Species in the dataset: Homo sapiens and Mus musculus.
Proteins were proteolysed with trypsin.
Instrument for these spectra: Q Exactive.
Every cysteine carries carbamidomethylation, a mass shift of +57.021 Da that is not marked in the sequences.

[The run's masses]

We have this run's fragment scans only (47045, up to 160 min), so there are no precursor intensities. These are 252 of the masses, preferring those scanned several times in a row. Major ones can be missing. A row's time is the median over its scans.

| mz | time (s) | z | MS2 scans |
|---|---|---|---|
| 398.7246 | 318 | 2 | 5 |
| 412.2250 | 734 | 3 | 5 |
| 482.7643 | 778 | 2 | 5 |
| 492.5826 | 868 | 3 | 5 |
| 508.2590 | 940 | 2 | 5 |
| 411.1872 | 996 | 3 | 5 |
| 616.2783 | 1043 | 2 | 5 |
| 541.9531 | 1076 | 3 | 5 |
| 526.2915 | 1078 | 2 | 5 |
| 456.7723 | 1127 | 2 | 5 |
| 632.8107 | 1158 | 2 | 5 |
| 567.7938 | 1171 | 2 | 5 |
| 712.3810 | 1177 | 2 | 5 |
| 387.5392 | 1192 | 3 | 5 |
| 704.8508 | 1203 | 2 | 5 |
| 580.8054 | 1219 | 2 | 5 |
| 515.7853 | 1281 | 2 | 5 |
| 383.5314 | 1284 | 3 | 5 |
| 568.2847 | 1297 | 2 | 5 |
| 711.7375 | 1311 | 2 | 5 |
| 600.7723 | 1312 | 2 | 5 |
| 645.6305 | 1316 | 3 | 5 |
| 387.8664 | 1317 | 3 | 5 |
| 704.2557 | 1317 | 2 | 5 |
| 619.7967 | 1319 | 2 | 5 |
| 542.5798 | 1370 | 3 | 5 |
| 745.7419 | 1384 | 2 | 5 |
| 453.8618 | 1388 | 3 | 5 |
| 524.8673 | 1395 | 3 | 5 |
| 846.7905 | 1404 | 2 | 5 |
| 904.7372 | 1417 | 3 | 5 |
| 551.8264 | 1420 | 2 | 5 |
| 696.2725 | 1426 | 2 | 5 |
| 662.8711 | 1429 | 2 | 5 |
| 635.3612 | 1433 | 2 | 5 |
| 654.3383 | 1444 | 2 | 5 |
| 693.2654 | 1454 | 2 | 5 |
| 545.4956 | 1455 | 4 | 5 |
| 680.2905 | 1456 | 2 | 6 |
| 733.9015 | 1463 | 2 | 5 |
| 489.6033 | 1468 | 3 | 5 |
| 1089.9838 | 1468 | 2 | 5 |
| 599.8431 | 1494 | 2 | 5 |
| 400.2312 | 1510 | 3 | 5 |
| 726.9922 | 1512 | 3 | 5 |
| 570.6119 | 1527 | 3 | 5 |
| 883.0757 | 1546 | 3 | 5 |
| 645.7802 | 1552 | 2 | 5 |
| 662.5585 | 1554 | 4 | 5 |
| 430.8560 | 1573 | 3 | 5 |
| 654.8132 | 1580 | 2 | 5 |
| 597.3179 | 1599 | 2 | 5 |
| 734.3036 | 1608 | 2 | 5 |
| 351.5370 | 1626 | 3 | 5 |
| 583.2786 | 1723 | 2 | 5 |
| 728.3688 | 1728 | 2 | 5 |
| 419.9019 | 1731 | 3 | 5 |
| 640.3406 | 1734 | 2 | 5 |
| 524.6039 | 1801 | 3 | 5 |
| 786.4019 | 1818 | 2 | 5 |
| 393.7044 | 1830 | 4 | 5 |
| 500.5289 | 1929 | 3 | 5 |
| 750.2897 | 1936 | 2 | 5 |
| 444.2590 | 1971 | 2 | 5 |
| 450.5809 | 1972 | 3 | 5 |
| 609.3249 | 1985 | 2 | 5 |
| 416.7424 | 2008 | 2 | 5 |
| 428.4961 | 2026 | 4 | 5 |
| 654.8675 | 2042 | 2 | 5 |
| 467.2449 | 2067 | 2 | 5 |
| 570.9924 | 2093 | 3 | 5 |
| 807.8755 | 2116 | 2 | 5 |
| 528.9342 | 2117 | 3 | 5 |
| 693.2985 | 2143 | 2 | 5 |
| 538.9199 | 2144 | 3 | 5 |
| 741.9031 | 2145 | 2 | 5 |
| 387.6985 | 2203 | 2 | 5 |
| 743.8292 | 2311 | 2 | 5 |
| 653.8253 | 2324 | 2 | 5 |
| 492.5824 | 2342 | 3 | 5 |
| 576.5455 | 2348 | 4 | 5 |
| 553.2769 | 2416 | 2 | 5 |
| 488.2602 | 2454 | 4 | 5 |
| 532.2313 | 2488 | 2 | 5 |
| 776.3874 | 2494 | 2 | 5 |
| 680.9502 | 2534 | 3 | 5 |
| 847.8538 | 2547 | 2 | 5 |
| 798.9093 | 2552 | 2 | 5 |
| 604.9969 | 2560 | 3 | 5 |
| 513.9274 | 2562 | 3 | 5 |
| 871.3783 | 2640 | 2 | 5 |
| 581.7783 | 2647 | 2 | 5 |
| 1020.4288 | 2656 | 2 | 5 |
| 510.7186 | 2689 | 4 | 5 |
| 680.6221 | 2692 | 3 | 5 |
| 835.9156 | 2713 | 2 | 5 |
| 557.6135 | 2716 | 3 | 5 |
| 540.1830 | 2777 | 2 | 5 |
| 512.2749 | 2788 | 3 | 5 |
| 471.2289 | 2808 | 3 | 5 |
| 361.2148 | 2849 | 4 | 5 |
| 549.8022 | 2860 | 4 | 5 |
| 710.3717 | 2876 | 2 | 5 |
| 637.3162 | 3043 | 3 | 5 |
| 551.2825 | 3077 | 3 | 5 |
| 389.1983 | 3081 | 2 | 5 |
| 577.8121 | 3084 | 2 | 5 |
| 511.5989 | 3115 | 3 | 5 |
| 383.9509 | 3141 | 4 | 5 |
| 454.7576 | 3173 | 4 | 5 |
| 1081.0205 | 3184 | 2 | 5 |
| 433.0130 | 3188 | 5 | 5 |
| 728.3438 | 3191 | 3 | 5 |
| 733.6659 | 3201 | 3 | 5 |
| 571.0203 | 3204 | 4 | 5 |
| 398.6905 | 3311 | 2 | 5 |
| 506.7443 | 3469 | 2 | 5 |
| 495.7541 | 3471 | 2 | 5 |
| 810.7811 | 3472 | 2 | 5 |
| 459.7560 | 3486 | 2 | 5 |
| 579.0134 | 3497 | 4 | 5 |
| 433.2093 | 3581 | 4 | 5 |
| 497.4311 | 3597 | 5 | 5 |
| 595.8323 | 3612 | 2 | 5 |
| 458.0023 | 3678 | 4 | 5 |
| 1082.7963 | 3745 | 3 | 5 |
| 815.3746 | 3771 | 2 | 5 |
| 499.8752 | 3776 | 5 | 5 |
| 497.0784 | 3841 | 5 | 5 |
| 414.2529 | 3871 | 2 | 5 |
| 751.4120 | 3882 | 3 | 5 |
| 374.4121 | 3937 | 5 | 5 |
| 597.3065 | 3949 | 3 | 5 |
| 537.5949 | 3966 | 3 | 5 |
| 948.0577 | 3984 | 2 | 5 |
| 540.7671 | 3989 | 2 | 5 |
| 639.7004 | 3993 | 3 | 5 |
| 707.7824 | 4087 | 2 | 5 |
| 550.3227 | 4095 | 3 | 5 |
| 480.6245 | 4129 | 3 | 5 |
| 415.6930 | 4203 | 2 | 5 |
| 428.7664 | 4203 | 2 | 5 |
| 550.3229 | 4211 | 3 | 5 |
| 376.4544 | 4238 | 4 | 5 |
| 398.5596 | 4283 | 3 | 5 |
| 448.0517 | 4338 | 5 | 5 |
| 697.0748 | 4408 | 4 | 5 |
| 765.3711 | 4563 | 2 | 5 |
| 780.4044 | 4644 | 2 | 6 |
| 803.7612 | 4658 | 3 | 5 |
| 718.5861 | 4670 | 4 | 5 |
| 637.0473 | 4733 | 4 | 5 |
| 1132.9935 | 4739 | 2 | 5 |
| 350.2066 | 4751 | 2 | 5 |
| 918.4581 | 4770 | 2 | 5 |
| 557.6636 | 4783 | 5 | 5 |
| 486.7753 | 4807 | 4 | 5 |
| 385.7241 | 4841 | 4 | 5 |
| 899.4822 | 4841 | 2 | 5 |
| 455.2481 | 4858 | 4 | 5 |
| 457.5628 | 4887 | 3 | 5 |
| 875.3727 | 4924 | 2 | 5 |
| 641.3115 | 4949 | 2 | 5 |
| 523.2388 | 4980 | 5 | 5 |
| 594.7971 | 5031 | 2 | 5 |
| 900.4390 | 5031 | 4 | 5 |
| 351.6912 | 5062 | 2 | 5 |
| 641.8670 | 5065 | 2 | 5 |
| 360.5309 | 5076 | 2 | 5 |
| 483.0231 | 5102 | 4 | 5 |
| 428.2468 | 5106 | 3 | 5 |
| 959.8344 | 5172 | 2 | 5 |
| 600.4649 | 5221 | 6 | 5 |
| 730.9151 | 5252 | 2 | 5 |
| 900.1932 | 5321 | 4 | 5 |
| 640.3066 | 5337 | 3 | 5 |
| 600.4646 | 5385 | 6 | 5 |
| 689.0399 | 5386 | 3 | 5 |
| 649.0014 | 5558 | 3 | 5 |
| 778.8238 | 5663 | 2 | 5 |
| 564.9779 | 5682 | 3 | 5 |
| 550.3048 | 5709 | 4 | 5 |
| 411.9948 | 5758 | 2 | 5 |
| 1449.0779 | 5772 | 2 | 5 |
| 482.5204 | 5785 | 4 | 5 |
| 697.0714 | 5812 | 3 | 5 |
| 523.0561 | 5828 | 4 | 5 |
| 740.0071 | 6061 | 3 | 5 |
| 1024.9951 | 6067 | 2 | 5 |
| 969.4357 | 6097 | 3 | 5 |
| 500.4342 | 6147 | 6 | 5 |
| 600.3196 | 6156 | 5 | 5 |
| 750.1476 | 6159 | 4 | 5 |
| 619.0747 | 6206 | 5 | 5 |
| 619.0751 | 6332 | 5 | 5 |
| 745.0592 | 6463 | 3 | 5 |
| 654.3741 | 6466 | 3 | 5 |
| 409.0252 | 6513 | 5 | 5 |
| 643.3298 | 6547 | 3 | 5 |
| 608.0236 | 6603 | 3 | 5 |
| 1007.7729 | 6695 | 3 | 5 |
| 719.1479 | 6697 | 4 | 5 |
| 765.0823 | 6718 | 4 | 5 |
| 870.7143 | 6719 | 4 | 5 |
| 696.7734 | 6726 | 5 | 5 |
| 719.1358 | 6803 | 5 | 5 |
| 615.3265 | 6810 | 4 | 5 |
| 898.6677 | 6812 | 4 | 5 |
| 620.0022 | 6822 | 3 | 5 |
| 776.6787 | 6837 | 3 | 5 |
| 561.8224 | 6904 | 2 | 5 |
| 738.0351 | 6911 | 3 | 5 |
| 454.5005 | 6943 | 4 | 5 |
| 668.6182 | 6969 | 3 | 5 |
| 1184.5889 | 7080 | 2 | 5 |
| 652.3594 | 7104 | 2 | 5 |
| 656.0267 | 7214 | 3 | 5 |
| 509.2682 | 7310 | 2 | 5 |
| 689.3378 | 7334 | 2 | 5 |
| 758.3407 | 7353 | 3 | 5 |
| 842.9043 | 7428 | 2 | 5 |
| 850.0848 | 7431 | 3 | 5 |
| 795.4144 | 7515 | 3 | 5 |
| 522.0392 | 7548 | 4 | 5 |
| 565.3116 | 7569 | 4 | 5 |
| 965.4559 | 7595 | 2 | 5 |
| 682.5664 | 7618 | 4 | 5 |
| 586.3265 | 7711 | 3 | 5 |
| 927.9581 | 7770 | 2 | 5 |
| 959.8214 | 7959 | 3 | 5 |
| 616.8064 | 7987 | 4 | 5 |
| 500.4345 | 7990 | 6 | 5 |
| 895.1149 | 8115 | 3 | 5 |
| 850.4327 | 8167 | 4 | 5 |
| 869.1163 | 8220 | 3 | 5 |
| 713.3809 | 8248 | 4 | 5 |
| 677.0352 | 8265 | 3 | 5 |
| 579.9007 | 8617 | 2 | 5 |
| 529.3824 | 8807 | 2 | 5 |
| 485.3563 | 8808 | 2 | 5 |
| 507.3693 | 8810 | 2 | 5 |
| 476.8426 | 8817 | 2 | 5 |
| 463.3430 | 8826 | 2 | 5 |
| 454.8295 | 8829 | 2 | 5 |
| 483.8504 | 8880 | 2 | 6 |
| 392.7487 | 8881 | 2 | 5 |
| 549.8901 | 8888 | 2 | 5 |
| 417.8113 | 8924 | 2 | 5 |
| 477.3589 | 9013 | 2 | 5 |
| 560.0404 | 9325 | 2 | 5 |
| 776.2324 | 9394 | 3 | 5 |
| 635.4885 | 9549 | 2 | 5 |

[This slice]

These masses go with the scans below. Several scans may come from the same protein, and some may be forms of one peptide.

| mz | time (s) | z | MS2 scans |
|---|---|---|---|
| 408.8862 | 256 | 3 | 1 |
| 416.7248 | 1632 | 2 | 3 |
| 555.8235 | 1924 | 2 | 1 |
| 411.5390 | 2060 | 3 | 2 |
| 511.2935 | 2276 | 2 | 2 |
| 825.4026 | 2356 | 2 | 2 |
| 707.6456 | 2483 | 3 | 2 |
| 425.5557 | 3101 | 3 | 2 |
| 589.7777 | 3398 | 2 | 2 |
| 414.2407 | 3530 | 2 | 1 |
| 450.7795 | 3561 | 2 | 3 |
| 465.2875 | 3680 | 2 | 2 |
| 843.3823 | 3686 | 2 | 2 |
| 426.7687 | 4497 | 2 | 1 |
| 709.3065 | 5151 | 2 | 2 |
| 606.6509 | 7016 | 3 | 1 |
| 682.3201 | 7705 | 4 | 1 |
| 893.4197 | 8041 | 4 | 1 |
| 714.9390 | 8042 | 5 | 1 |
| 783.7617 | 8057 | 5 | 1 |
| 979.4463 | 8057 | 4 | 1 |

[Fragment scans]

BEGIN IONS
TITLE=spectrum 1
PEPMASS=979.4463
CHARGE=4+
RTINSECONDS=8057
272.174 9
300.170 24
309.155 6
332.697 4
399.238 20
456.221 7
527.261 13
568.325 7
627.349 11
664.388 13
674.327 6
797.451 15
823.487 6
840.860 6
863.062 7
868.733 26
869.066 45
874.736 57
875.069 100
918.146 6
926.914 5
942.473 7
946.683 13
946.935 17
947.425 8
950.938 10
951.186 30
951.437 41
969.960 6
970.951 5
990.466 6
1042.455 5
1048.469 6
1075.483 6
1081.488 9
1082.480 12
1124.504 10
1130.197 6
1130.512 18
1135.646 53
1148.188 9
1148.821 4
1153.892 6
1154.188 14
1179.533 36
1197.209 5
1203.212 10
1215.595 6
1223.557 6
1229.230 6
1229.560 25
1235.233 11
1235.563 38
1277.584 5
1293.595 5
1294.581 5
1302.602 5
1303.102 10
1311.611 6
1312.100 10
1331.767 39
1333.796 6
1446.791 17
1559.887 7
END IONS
Possible peptides:
#1 GGPPFAFVEFEDPRDAEDAVYGRDGYDYDGYRLR - fairly high
Identified fragments:
- y22^3+ isotope, 875.069
- y22^3+, 874.736
- y32^4+ 2nd isotope, 951.437
- y31^3+ isotope, 1235.563
- y32^4+ isotope, 951.186
- b6, 527.261
- y5, 664.388
- y31^3+, 1235.233
- y32^4+, 950.938
- y22-NH3^2+, 1303.102
- y7, 942.473
- b5, 456.221
- y16^2+, 969.960
- b7, 674.327
- y28^3+, 1130.197
- y22^2+, 1311.611
- b4, 309.155
- b12, 1293.595
- y22-H2O^2+, 1302.602
- y10, 1277.584
- y5^2+, 332.697

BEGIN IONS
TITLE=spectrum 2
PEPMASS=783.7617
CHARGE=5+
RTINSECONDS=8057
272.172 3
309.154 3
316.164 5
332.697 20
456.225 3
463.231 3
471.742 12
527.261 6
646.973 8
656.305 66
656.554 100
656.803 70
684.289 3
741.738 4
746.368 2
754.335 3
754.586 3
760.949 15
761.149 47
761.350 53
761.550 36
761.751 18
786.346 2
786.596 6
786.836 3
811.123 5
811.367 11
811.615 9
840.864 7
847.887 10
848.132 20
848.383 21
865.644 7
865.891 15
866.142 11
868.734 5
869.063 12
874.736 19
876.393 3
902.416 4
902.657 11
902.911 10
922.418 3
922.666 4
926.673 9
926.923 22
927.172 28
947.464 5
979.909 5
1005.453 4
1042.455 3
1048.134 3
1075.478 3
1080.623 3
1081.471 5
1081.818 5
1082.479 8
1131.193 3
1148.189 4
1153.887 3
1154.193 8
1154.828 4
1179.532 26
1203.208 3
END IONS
Same neutral mass as scan 1, in a different charge state and at about the same time. Recurring here: scan 1's b4, b5, b6, y5^2+ and y22^3+.
Possible peptides:
#1 GGPPFAFVEFEDPRDAEDAVYGRDGYDYDGYRLR - low
Identified fragments:
- y32^5+ 2nd isotope, 761.350
- y32^5+ isotope, 761.149
- y32^5+ 3rd isotope, 761.550
- y5^2+, 332.697
- y22^3+, 874.736
- y32^5+, 760.949
- y7^2+, 471.742
- y16^3+, 646.973
- b6, 527.261
- y7-NH3^2+, 463.231
- b5, 456.225
- y26^3+, 1048.134
- y14-NH3^2+, 876.393
- b4, 309.154
- b17-H2O^2+, 922.418

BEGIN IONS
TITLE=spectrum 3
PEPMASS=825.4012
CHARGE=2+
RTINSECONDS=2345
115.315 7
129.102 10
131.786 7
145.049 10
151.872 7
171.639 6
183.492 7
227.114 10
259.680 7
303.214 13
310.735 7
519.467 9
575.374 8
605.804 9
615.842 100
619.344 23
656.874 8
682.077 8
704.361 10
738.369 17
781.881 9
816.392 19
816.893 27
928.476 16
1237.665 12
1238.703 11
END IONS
Possible peptides: no confident match

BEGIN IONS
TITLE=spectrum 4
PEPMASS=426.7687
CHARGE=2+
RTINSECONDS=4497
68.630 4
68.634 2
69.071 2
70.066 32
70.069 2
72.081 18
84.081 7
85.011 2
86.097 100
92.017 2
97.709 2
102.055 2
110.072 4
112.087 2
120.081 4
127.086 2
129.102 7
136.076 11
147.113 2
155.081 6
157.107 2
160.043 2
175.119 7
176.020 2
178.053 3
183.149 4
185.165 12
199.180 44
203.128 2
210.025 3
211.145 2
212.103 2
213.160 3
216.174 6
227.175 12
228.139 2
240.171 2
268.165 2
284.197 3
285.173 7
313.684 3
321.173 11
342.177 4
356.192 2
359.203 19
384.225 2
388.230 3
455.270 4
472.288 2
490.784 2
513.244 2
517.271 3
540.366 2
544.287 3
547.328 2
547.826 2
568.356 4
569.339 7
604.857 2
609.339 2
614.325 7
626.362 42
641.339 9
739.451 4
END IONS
Possible peptides:
#1 ILGPIPSR - fairly high
Identified fragments:
- immonium L/I, 86.097
- a2, 199.180
- y6, 626.362
- immonium P, 70.066
- y3, 359.203
- b2, 227.175
- y5, 569.339
- y1, 175.119
- y5^2+, 285.173
- int. GP, 155.081
- y7, 739.451
- y3-NH3, 342.177
- int. PI-CO, 183.149
- y6^2+, 313.684
- b3, 284.197
- int. PI, 211.145
- immonium R-NH3, 112.087
- int. GP-CO, 127.086
- int. LGP, 268.165
- y6-NH3, 609.339
- y4, 472.288
- y1-H2O, 157.107
Looks chimeric with: ANIRLPPEVNR/3 at m/z 426.91, with y3 388.230, b4 455.270, y4 517.271, b5 568.356, y5 614.325

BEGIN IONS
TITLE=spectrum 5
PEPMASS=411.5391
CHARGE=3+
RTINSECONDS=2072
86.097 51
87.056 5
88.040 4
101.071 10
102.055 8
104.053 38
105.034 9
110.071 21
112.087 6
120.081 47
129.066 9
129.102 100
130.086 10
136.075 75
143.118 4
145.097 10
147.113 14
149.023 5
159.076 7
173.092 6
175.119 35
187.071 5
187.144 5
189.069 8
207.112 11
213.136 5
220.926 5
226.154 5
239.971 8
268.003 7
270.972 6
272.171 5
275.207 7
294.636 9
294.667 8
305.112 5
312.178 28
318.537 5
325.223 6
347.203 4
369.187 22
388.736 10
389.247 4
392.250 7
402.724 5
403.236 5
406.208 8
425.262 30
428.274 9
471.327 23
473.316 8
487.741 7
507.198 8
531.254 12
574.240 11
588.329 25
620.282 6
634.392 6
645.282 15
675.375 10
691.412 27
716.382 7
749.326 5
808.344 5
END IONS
Possible peptides:
#1 KGESDGAYIHR - high
Identified fragments:
- immonium Y, 136.075
- immonium L/I, 86.097
- y1, 175.119
- y3, 425.262
- y2, 312.178
- y4, 588.329
- immonium H, 110.071
- b7, 645.282
- b6, 574.240
- immonium E, 102.055
- y4^2+, 294.667
- y6, 716.382
- immonium R-NH3, 112.087
- b8, 808.344
- y3^2+, 213.136
- immonium D, 88.040

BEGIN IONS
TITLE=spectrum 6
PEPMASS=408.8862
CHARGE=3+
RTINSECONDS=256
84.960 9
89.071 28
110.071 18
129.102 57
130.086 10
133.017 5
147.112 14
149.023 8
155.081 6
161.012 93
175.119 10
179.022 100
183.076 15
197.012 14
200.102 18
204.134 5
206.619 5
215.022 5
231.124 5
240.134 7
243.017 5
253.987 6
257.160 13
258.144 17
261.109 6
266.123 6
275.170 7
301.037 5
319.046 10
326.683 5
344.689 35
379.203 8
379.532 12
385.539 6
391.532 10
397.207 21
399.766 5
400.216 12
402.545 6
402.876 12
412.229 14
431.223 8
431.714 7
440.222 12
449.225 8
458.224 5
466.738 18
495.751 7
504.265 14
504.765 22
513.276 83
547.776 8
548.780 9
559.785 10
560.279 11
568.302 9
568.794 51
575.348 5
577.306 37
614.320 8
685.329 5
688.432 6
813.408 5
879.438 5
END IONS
Possible peptides:
#1 AQAREEKHQK - high
Identified fragments:
- y8^2+, 513.276
- y1-H2O, 129.102
- y9-NH3^2+, 568.794
- y9^2+, 577.306
- y8-NH3^2+, 504.765
- immonium H, 110.071
- b2, 200.102
- b8-H2O^2+, 466.738
- y2-NH3, 258.144
- b2-NH3, 183.076
- y1, 147.112
- y3, 412.229
- y2-H2O, 257.160
- y1-NH3, 130.086
- y9-H2O^2+, 568.302
- y2, 275.170
- y3^2+, 206.619
- b6, 685.329

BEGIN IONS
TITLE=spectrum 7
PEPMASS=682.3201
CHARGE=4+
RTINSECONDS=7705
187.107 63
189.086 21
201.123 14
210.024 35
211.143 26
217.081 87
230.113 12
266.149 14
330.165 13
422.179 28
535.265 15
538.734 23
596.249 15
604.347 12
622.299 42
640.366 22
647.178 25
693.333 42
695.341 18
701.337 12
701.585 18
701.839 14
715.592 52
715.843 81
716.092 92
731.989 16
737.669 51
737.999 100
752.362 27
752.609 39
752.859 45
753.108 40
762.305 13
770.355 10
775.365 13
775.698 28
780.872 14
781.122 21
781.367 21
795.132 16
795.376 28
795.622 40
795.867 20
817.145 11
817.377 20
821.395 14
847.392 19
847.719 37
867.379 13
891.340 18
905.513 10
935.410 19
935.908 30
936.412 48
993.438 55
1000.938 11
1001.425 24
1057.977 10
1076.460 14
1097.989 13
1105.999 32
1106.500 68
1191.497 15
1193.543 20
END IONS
Possible peptides: unidentified

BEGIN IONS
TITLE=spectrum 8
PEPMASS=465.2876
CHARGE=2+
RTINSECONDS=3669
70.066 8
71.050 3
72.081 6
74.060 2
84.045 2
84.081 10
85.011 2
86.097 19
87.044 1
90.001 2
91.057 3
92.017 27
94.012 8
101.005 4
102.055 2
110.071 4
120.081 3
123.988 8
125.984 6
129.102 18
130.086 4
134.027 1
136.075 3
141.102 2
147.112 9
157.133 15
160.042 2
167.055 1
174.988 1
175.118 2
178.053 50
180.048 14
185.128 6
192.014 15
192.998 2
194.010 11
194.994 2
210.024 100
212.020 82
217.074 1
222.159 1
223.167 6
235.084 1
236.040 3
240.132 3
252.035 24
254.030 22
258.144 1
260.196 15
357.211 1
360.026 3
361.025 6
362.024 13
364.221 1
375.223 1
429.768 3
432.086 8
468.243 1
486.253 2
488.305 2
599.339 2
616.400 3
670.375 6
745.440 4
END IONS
Possible peptides:
#1 ALEKIDLK - fairly high
Identified fragments:
- immonium L/I, 86.097
- y1-H2O, 129.102
- y2, 260.196
- a2, 157.133
- immonium K-NH3, 84.081
- y1, 147.112
- b6, 670.375
- b2, 185.128
- y6, 745.440
- y1-NH3, 130.086
- y7^2+, 429.768
- y5, 616.400
- immonium E, 102.055
- y4, 488.305
- immonium E-H2O, 84.045
- y6-H2O^2+, 364.221
- y3-H2O, 357.211
- y3, 375.223

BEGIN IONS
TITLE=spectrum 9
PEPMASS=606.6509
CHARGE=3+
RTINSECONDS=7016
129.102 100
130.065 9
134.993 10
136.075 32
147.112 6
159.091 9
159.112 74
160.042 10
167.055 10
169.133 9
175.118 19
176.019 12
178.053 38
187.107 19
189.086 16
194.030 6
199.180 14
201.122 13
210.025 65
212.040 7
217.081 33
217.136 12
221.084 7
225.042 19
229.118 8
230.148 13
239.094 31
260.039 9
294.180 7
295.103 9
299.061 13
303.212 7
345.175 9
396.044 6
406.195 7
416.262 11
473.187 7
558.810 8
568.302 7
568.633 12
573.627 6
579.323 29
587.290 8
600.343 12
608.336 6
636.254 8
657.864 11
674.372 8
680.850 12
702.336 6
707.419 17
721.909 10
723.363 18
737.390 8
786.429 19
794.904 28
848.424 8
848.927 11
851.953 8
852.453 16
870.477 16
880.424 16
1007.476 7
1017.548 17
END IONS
Possible peptides:
#1 TKDIEDVFYKYGAIR - high
Identified fragments:
- immonium Y, 136.075
- y5, 579.323
- y13^2+, 794.904
- y1, 175.118
- y6, 707.419
- y8, 1017.548
- y7, 870.477
- b2, 230.148
- y11^2+, 680.850
- y4, 416.262
- b3, 345.175
- y9^2+, 558.810
- y12^2+, 737.390
- int. DIED, 473.187
- b6, 702.336

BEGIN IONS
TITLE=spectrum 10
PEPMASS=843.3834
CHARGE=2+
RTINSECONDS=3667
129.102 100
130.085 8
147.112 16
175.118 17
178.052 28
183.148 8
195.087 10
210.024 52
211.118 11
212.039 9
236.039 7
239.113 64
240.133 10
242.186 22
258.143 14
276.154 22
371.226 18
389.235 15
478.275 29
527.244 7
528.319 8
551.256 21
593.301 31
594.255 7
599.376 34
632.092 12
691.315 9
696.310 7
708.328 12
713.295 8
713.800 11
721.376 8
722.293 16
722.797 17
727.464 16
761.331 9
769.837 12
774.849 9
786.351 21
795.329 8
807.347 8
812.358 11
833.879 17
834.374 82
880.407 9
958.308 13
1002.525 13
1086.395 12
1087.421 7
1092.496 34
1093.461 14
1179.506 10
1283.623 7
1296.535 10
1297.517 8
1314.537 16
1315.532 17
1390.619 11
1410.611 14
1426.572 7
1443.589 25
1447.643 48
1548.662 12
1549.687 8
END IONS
Possible peptides:
#1 KLEDTWAYCQDTR - low
Identified fragments:
- parent-H2O^2+, 834.374
- b2, 242.186
- b3, 371.226
- y1, 175.118
- y11^2+, 722.797
- y10, 1315.532
- b11, 1410.611
- y11-H2O^2+, 713.800
- y10-H2O, 1297.517
- y11-H2O, 1426.572

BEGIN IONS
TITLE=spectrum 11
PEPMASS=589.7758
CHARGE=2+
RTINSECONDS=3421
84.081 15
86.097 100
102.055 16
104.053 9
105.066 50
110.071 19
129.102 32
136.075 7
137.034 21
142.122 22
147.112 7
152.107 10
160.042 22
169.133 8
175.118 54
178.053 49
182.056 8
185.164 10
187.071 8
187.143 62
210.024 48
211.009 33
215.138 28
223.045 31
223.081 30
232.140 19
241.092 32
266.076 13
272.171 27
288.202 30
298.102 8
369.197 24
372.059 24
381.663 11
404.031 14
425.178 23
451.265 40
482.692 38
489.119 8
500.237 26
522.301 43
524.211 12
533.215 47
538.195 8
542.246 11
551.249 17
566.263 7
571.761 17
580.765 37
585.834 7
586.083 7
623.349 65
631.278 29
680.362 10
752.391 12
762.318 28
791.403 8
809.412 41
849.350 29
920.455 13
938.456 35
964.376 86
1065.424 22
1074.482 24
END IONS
Possible peptides:
#1 SH[Oxidation]EGETAYIR - medium
Identified fragments:
- immonium L/I, 86.097
- y5, 623.349
- y1, 175.118
- y4, 522.301
- y7, 809.412
- y3, 451.265
- parent-H2O^2+, 580.765
- y8, 938.456
- b2, 241.092
- b2-H2O, 223.081
- y2, 288.202
- y9-NH3, 1074.482
- immonium H, 110.071
- immonium E, 102.055
- y6, 752.391
- y7-H2O, 791.403
- immonium Y, 136.075

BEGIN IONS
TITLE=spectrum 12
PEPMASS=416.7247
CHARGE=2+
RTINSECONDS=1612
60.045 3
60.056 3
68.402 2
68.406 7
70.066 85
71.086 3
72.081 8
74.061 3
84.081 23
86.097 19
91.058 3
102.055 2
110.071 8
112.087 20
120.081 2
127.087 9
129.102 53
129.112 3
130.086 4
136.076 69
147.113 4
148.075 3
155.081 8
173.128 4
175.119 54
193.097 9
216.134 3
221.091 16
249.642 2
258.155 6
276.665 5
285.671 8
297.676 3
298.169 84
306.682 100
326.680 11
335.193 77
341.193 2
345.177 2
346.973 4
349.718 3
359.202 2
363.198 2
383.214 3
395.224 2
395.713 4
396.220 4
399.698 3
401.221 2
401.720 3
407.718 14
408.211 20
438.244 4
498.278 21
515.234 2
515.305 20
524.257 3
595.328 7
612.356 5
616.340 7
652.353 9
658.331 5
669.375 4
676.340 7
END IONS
Possible peptides:
#1 YGPPSRR - medium
Identified fragments:
- y5^2+, 306.682
- immonium P, 70.066
- y5-NH3^2+, 298.169
- y6^2+, 335.193
- immonium Y, 136.076
- y1, 175.119
- y4-NH3, 498.278
- y4, 515.305
- immonium R-NH3, 112.087
- parent-NH3^2+, 408.211
- b2, 221.091
- parent-H2O^2+, 407.718
- y6-NH3^2+, 326.680
- y6-NH3, 652.353
- a2, 193.097
- int. GP-CO, 127.087
- int. GP, 155.081
- y5-NH3, 595.328
- y4^2+, 258.155
- y5, 612.356
- b6, 658.331
- y6, 669.375
- int. PPSR, 438.244
- immonium R, 129.112
- immonium S, 60.045
- y5-H2O^2+, 297.676
- int. PSR, 341.193
- y4-NH3^2+, 249.642
- y3-NH3, 401.221

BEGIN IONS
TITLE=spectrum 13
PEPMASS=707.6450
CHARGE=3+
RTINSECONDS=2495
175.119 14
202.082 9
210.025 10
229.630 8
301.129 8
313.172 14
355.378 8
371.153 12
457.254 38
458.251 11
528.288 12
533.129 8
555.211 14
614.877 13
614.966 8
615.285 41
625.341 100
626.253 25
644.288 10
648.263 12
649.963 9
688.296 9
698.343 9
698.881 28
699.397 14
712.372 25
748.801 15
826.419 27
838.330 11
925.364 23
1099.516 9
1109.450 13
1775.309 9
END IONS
Possible peptides:
#1 TSGGDHAPDSPSGENSPAPQGR - high
Identified fragments:
- y6, 625.341
- y4, 457.254
- y8, 826.419
- y7, 712.372
- b7, 626.253
- b10, 925.364
- b16^2+, 748.801
- y1, 175.119
- y6^2+, 313.172
- b6, 555.211
- b12, 1109.450
- b14^2+, 648.263
- int. APDS, 371.153
- y5, 528.288
- b9, 838.330
- int. NS, 202.082
- y11, 1099.516

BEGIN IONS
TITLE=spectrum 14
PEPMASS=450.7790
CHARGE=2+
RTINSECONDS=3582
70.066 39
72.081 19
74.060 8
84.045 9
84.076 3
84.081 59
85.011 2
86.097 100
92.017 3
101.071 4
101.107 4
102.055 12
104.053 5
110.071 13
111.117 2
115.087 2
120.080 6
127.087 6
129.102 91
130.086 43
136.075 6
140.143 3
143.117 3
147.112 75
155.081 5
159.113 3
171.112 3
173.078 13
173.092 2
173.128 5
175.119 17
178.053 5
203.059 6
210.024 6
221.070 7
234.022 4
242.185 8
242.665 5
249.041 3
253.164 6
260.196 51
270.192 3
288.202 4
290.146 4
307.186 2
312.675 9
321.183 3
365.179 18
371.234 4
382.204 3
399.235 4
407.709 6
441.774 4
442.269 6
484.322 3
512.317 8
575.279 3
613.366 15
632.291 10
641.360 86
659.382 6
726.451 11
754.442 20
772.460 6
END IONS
Possible peptides:
#1 KLEAQAIK - fairly high
#2 LREIELK - very low
More than one peptide fits the precursor and some of the fragments.
Identified fragments for the first candidate:
- immonium L/I, 86.097
- y1-H2O, 129.102
- b6, 641.360
- y1, 147.112
- immonium K-NH3, 84.081
- y2, 260.196
- y1-NH3, 130.086
- b7, 754.442
- a6, 613.366
- immonium E, 102.055
- a7, 726.451
- immonium E-H2O, 84.045
- b6-NH3^2+, 312.675
- b2, 242.185
- b4, 442.269
- y7, 772.460
- a1, 101.107
- parent-H2O^2+, 441.774
- immonium Q, 101.071
- b3, 371.234
- b6^2+, 321.183

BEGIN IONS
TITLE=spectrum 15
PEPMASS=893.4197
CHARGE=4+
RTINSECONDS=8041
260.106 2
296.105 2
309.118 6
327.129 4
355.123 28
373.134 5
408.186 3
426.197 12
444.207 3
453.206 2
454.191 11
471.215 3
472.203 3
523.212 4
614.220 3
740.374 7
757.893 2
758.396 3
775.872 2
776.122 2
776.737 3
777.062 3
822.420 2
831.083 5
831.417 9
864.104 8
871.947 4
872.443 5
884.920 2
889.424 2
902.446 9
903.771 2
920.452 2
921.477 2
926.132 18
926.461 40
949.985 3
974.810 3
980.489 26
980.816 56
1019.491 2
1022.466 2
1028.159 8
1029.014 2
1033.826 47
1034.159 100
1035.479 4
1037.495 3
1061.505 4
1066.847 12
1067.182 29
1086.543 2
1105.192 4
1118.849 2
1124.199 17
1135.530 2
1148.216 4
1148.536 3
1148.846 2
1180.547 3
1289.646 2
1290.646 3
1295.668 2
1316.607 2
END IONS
Possible peptides:
#1 EAGDVCYADVYRDGTGVVEFVRKEDMTYAVR - high
Identified fragments:
- y26^3+ isotope, 1034.159
- y25^3+ isotope, 980.816
- y26^3+, 1033.826
- y24^3+ isotope, 926.461
- y27^3+ isotope, 1067.182
- b4-H2O, 355.123
- y25^3+, 980.489
- y24^3+, 926.132
- y29^3+, 1124.199
- y27^3+, 1066.847
- b5-H2O, 454.191
- y21^3+ isotope, 831.417
- y23^3+, 902.446
- y22^3+, 864.104
- y6, 740.374
- y14^2+ isotope, 872.443
- y21^3+, 831.083
- b4, 373.134
- y28^3+, 1105.192
- y14^2+, 871.947
- y12^2+ isotope, 758.396
- y16^2+, 949.985
- a5, 444.207
- b6-H2O, 614.220
- b5, 472.203
- y20^3+, 776.737
- y18^2+, 1029.014
- y12^2+, 757.893
- y13^2+, 822.420
- y19^2+, 1086.543
- y15^2+, 921.477
- y22^2+, 1295.668

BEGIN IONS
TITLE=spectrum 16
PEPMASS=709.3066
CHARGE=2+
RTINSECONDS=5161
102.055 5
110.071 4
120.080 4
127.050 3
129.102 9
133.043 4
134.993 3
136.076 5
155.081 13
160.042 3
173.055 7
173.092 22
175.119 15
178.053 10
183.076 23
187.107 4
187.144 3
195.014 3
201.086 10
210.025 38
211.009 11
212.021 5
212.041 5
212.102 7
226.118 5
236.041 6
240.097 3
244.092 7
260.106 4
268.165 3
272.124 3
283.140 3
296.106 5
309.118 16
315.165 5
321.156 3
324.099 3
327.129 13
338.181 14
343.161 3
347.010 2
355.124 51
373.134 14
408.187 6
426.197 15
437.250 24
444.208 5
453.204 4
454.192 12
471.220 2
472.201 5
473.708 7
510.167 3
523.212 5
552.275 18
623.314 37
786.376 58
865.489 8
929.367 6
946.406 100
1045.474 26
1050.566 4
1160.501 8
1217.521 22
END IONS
Possible peptides:
#1 EAGDVCYADVYR - high
Identified fragments:
- y7, 946.406
- y6, 786.376
- b4-H2O, 355.124
- y5, 623.314
- y8, 1045.474
- y3, 437.250
- b2-H2O, 183.076
- y10, 1217.521
- a2, 173.092
- y4, 552.275
- y1, 175.119
- y2, 338.181
- b4, 373.134
- b5-H2O, 454.192
- b2, 201.086
- y9, 1160.501
- int. AGD, 244.092
- y7^2+, 473.708
- int. GD, 173.055
- a5, 444.208
- a1, 102.055
- immonium Y, 136.076
- b5, 472.201
- int. CY-CO, 296.106
- int. VC, 260.106
- immonium C(cam), 133.043
- int. GDV, 272.124
- int. AGDV, 343.161
- int. CY, 324.099
- int. CYAD, 510.167
- y2-NH3, 321.156
- b3-H2O, 240.097

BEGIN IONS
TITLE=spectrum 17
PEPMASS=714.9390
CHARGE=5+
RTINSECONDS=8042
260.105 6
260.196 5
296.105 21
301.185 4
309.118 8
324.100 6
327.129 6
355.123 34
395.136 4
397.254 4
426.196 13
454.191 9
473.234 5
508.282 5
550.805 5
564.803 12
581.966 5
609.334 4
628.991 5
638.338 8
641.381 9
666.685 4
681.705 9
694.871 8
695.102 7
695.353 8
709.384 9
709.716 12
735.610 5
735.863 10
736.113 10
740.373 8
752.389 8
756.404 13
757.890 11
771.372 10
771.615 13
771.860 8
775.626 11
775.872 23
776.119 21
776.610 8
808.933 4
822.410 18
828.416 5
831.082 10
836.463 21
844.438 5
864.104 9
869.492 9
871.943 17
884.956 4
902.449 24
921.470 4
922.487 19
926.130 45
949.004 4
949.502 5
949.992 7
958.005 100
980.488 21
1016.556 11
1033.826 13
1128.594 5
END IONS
The same neutral mass as scan 15, at another charge and at about the same time. The peaks in common include that scan's y15^2+, y16^2+, y21^3+, y22^3+, y23^3+, y24^3+, y25^3+ and y26^3+.
Possible peptides:
#1 EAGDVCYADVYRDGTGVVEFVRKEDMTYAVR - fairly high
Identified fragments:
- y24^3+, 926.130
- b4-H2O, 355.123
- y23^3+, 902.449
- y25^3+, 980.488
- y13^2+, 822.410
- y14^2+, 871.943
- y26^3+, 1033.826
- y12^2+, 757.890
- y21^3+, 831.082
- y22^3+, 864.104
- b5-H2O, 454.191
- y6, 740.373
- y16^2+, 949.992
- y4, 508.282
- y15^2+, 921.470
- y5, 609.334
- int. CYA, 395.136
Looks chimeric with: TKAGDLRDTGIFLDLMHLK/3 at m/z 715.39, with y2 260.196, b3 301.185, y3 397.254, b5 473.234, y5 641.381, y6 756.404, y7 869.492, y8 1016.556, b11 1128.594

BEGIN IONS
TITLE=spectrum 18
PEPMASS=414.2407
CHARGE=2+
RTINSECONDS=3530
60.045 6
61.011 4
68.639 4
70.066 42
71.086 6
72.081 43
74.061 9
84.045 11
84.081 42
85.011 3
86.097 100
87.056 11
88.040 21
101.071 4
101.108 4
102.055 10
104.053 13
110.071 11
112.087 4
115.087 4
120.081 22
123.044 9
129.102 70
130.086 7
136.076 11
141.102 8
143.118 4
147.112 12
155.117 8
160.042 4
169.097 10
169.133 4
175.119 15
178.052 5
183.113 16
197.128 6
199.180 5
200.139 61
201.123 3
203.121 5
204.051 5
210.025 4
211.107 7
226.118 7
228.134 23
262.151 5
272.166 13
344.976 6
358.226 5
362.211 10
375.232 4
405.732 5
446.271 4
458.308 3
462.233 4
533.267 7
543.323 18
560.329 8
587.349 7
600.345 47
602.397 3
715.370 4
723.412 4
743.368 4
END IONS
Possible peptides:
#1 NLGPALSR - high
Identified fragments:
- immonium L/I, 86.097
- a2, 200.139
- y6, 600.345
- immonium P, 70.066
- b2, 228.134
- y5, 543.323
- int. LS-H2O, 183.113
- y1, 175.119
- y5^2+, 272.166
- a1, 87.056
- int. PA, 169.097
- int. PA-CO, 141.102
- b2-NH3, 211.107
- int. GPA, 226.118
- immonium S, 60.045
- y2, 262.151
- y4, 446.271
- y3, 375.232
- immonium R-NH3, 112.087
- int. LS, 201.123

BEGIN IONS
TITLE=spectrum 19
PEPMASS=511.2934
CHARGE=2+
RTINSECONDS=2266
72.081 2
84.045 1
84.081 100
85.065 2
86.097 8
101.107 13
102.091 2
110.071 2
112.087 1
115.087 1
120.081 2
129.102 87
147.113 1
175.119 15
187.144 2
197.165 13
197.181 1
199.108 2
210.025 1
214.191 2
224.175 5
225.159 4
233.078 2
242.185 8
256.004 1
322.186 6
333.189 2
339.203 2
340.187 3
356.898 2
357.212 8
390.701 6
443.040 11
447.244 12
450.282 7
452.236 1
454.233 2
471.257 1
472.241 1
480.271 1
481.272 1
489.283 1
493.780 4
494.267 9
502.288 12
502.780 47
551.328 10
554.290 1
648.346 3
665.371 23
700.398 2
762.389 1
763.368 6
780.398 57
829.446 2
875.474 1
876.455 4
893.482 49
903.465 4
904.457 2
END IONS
Possible peptides:
#1 KLDNTKFR - high
Identified fragments:
- immonium K-NH3, 84.081
- y6, 780.398
- y7, 893.482
- parent-NH3^2+, 502.780
- y5, 665.371
- y1, 175.119
- a1, 101.107
- y7^2+, 447.244
- parent-H2O^2+, 502.288
- y4, 551.328
- immonium L/I, 86.097
- b2, 242.185
- b3, 357.212
- y3, 450.282
- y6^2+, 390.701
- y2, 322.186
- y6-NH3, 763.368
- b2-H2O, 224.175
- y7-NH3, 876.455
- b2-NH3, 225.159
- y5-NH3, 648.346
- b3-NH3, 340.187
- b4-NH3, 454.233
- a2, 214.191
- y5^2+, 333.189
- b3-H2O, 339.203
- b6, 700.398
- immonium F, 120.081
- y7-H2O, 875.474
- b4, 471.257
- y6-H2O, 762.389
- b5-H2O, 554.290
- immonium R-NH3, 112.087

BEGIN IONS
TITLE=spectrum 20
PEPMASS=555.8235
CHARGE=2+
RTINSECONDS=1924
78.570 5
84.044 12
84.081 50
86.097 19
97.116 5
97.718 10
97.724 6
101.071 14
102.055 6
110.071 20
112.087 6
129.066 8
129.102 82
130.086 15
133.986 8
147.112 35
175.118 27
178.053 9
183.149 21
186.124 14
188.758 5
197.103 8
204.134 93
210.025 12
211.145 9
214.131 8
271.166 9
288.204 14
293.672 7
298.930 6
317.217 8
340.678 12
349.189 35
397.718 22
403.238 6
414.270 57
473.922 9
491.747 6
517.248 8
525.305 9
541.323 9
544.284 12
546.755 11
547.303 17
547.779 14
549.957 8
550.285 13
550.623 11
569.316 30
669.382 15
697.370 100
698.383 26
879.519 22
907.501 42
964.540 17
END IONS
Possible peptides:
#1 GRQQVQPLGK - high
Identified fragments:
- b6, 697.370
- y2, 204.134
- y1-H2O, 129.102
- y4, 414.270
- immonium K-NH3, 84.081
- b8, 907.501
- y1, 147.112
- b6^2+, 349.189
- b5, 569.316
- a8, 879.519
- b7^2+, 397.718
- int. PL-CO, 183.149
- immonium L/I, 86.097
- parent-NH3^2+, 547.303
- b9, 964.540
- y1-NH3, 130.086
- a6, 669.382
- y2-H2O, 186.124
- immonium Q, 101.071
- immonium Q-NH3, 84.044
- b6-NH3^2+, 340.678
- y5-NH3, 525.305
- int. PL, 211.145
- a5, 541.323
- b2, 214.131
- y3, 317.217
- b2-NH3, 197.103
- immonium R-NH3, 112.087

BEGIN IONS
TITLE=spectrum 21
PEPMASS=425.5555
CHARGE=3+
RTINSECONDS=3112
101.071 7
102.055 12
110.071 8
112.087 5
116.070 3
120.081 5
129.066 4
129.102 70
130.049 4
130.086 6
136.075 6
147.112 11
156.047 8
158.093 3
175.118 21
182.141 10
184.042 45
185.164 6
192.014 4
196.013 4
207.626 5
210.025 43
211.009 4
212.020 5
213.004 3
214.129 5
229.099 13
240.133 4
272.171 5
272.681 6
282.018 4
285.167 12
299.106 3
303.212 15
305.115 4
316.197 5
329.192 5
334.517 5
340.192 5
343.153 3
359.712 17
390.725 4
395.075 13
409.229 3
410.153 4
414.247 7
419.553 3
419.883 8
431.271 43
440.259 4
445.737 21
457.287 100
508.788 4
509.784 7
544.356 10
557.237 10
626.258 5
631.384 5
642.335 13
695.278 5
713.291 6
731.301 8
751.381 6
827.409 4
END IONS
Possible peptides:
#1 KCSPEEIQRK - medium
Identified fragments:
- y1-H2O, 129.102
- y3, 431.271
- y2, 303.212
- immonium E, 102.055
- y1, 147.112
- y4, 544.356
- b6, 731.301
- parent-NH3^3+, 419.883
- immonium Q, 101.071
- y3-NH3, 414.247
- y1-NH3, 130.086
- y4^2+, 272.681
- b6-H2O, 713.291
- y3-NH3^2+, 207.626
- immonium R-NH3, 112.087
- parent-H2O^3+, 419.553

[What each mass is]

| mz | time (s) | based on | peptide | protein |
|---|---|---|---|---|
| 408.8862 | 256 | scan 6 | AQAREEKHQK | EZR (or a close relative) |
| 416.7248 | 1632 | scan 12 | YGPPSRR (uncertain) | SRSF1, if the peptide is right |
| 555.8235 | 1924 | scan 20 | GRQQVQPLGK | CCDC137 |
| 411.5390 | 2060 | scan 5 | KGESDGAYIHR | CCDC137 |
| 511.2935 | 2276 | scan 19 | KLDNTKFR | SRSF1 |
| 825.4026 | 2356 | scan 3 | not assigned | - |
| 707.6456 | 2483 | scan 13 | TSGGDHAPDSPSGENSPAPQGR | MUS81 |
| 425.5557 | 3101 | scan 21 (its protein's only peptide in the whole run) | KCSPEEIQRK (uncertain) | ETAA1, if the peptide is right (rests on one peptide) |
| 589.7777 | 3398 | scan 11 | SH[Oxidation]EGETAYIR (uncertain) | SRSF1, if the peptide is right |
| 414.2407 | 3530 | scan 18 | NLGPALSR | MUS81 |
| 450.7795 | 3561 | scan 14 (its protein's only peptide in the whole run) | KLEAQAIK | Synm (rests on one peptide) |
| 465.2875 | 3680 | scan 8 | ALEKIDLK | RPL3 |
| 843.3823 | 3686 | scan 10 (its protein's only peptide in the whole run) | KLEDTWAYCQDTR (only a guess) | FAM47E, if the peptide is right (rests on one peptide) |
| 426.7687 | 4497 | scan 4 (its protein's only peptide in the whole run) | ILGPIPSR | CLK2 (rests on one peptide) |
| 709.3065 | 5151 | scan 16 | EAGDVCYADVYR | SRSF1 |
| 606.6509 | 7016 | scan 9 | TKDIEDVFYKYGAIR | SRSF1 |
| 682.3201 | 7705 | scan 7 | not assigned | - |
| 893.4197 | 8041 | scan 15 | EAGDVCYADVYRDGTGVVEFVRKEDMTYAVR | SRSF1 |
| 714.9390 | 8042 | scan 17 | EAGDVCYADVYRDGTGVVEFVRKEDMTYAVR | SRSF1 |
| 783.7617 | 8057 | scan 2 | GGPPFAFVEFEDPRDAEDAVYGRDGYDYDGYRLR (uncertain) | SRSF1, if the peptide is right |
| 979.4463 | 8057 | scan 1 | GGPPFAFVEFEDPRDAEDAVYGRDGYDYDGYRLR | SRSF1 |

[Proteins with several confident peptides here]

- Scans 1, 9, 15, 16, 17 and 19: 5 peptides of Serine/arginine-rich splicing factor 1 (SRSF1, Q07955). These scans cover residues 29-43, 52-85 and 143-181 of its 248 residues. Scans 2, 11 and 12 may belong here too.
- Scans 5 and 20: 2 peptides of Coiled-coil domain-containing protein 137 (CCDC137, Q6PK04). These scans cover residues 25-34 and 118-128 of its 289 residues.
- Scans 13 and 18: 2 peptides of Structure-specific endonuclease subunit MUS81 (MUS81, Q96NY9). These scans cover residues 86-107 and 531-538 of its 551 residues.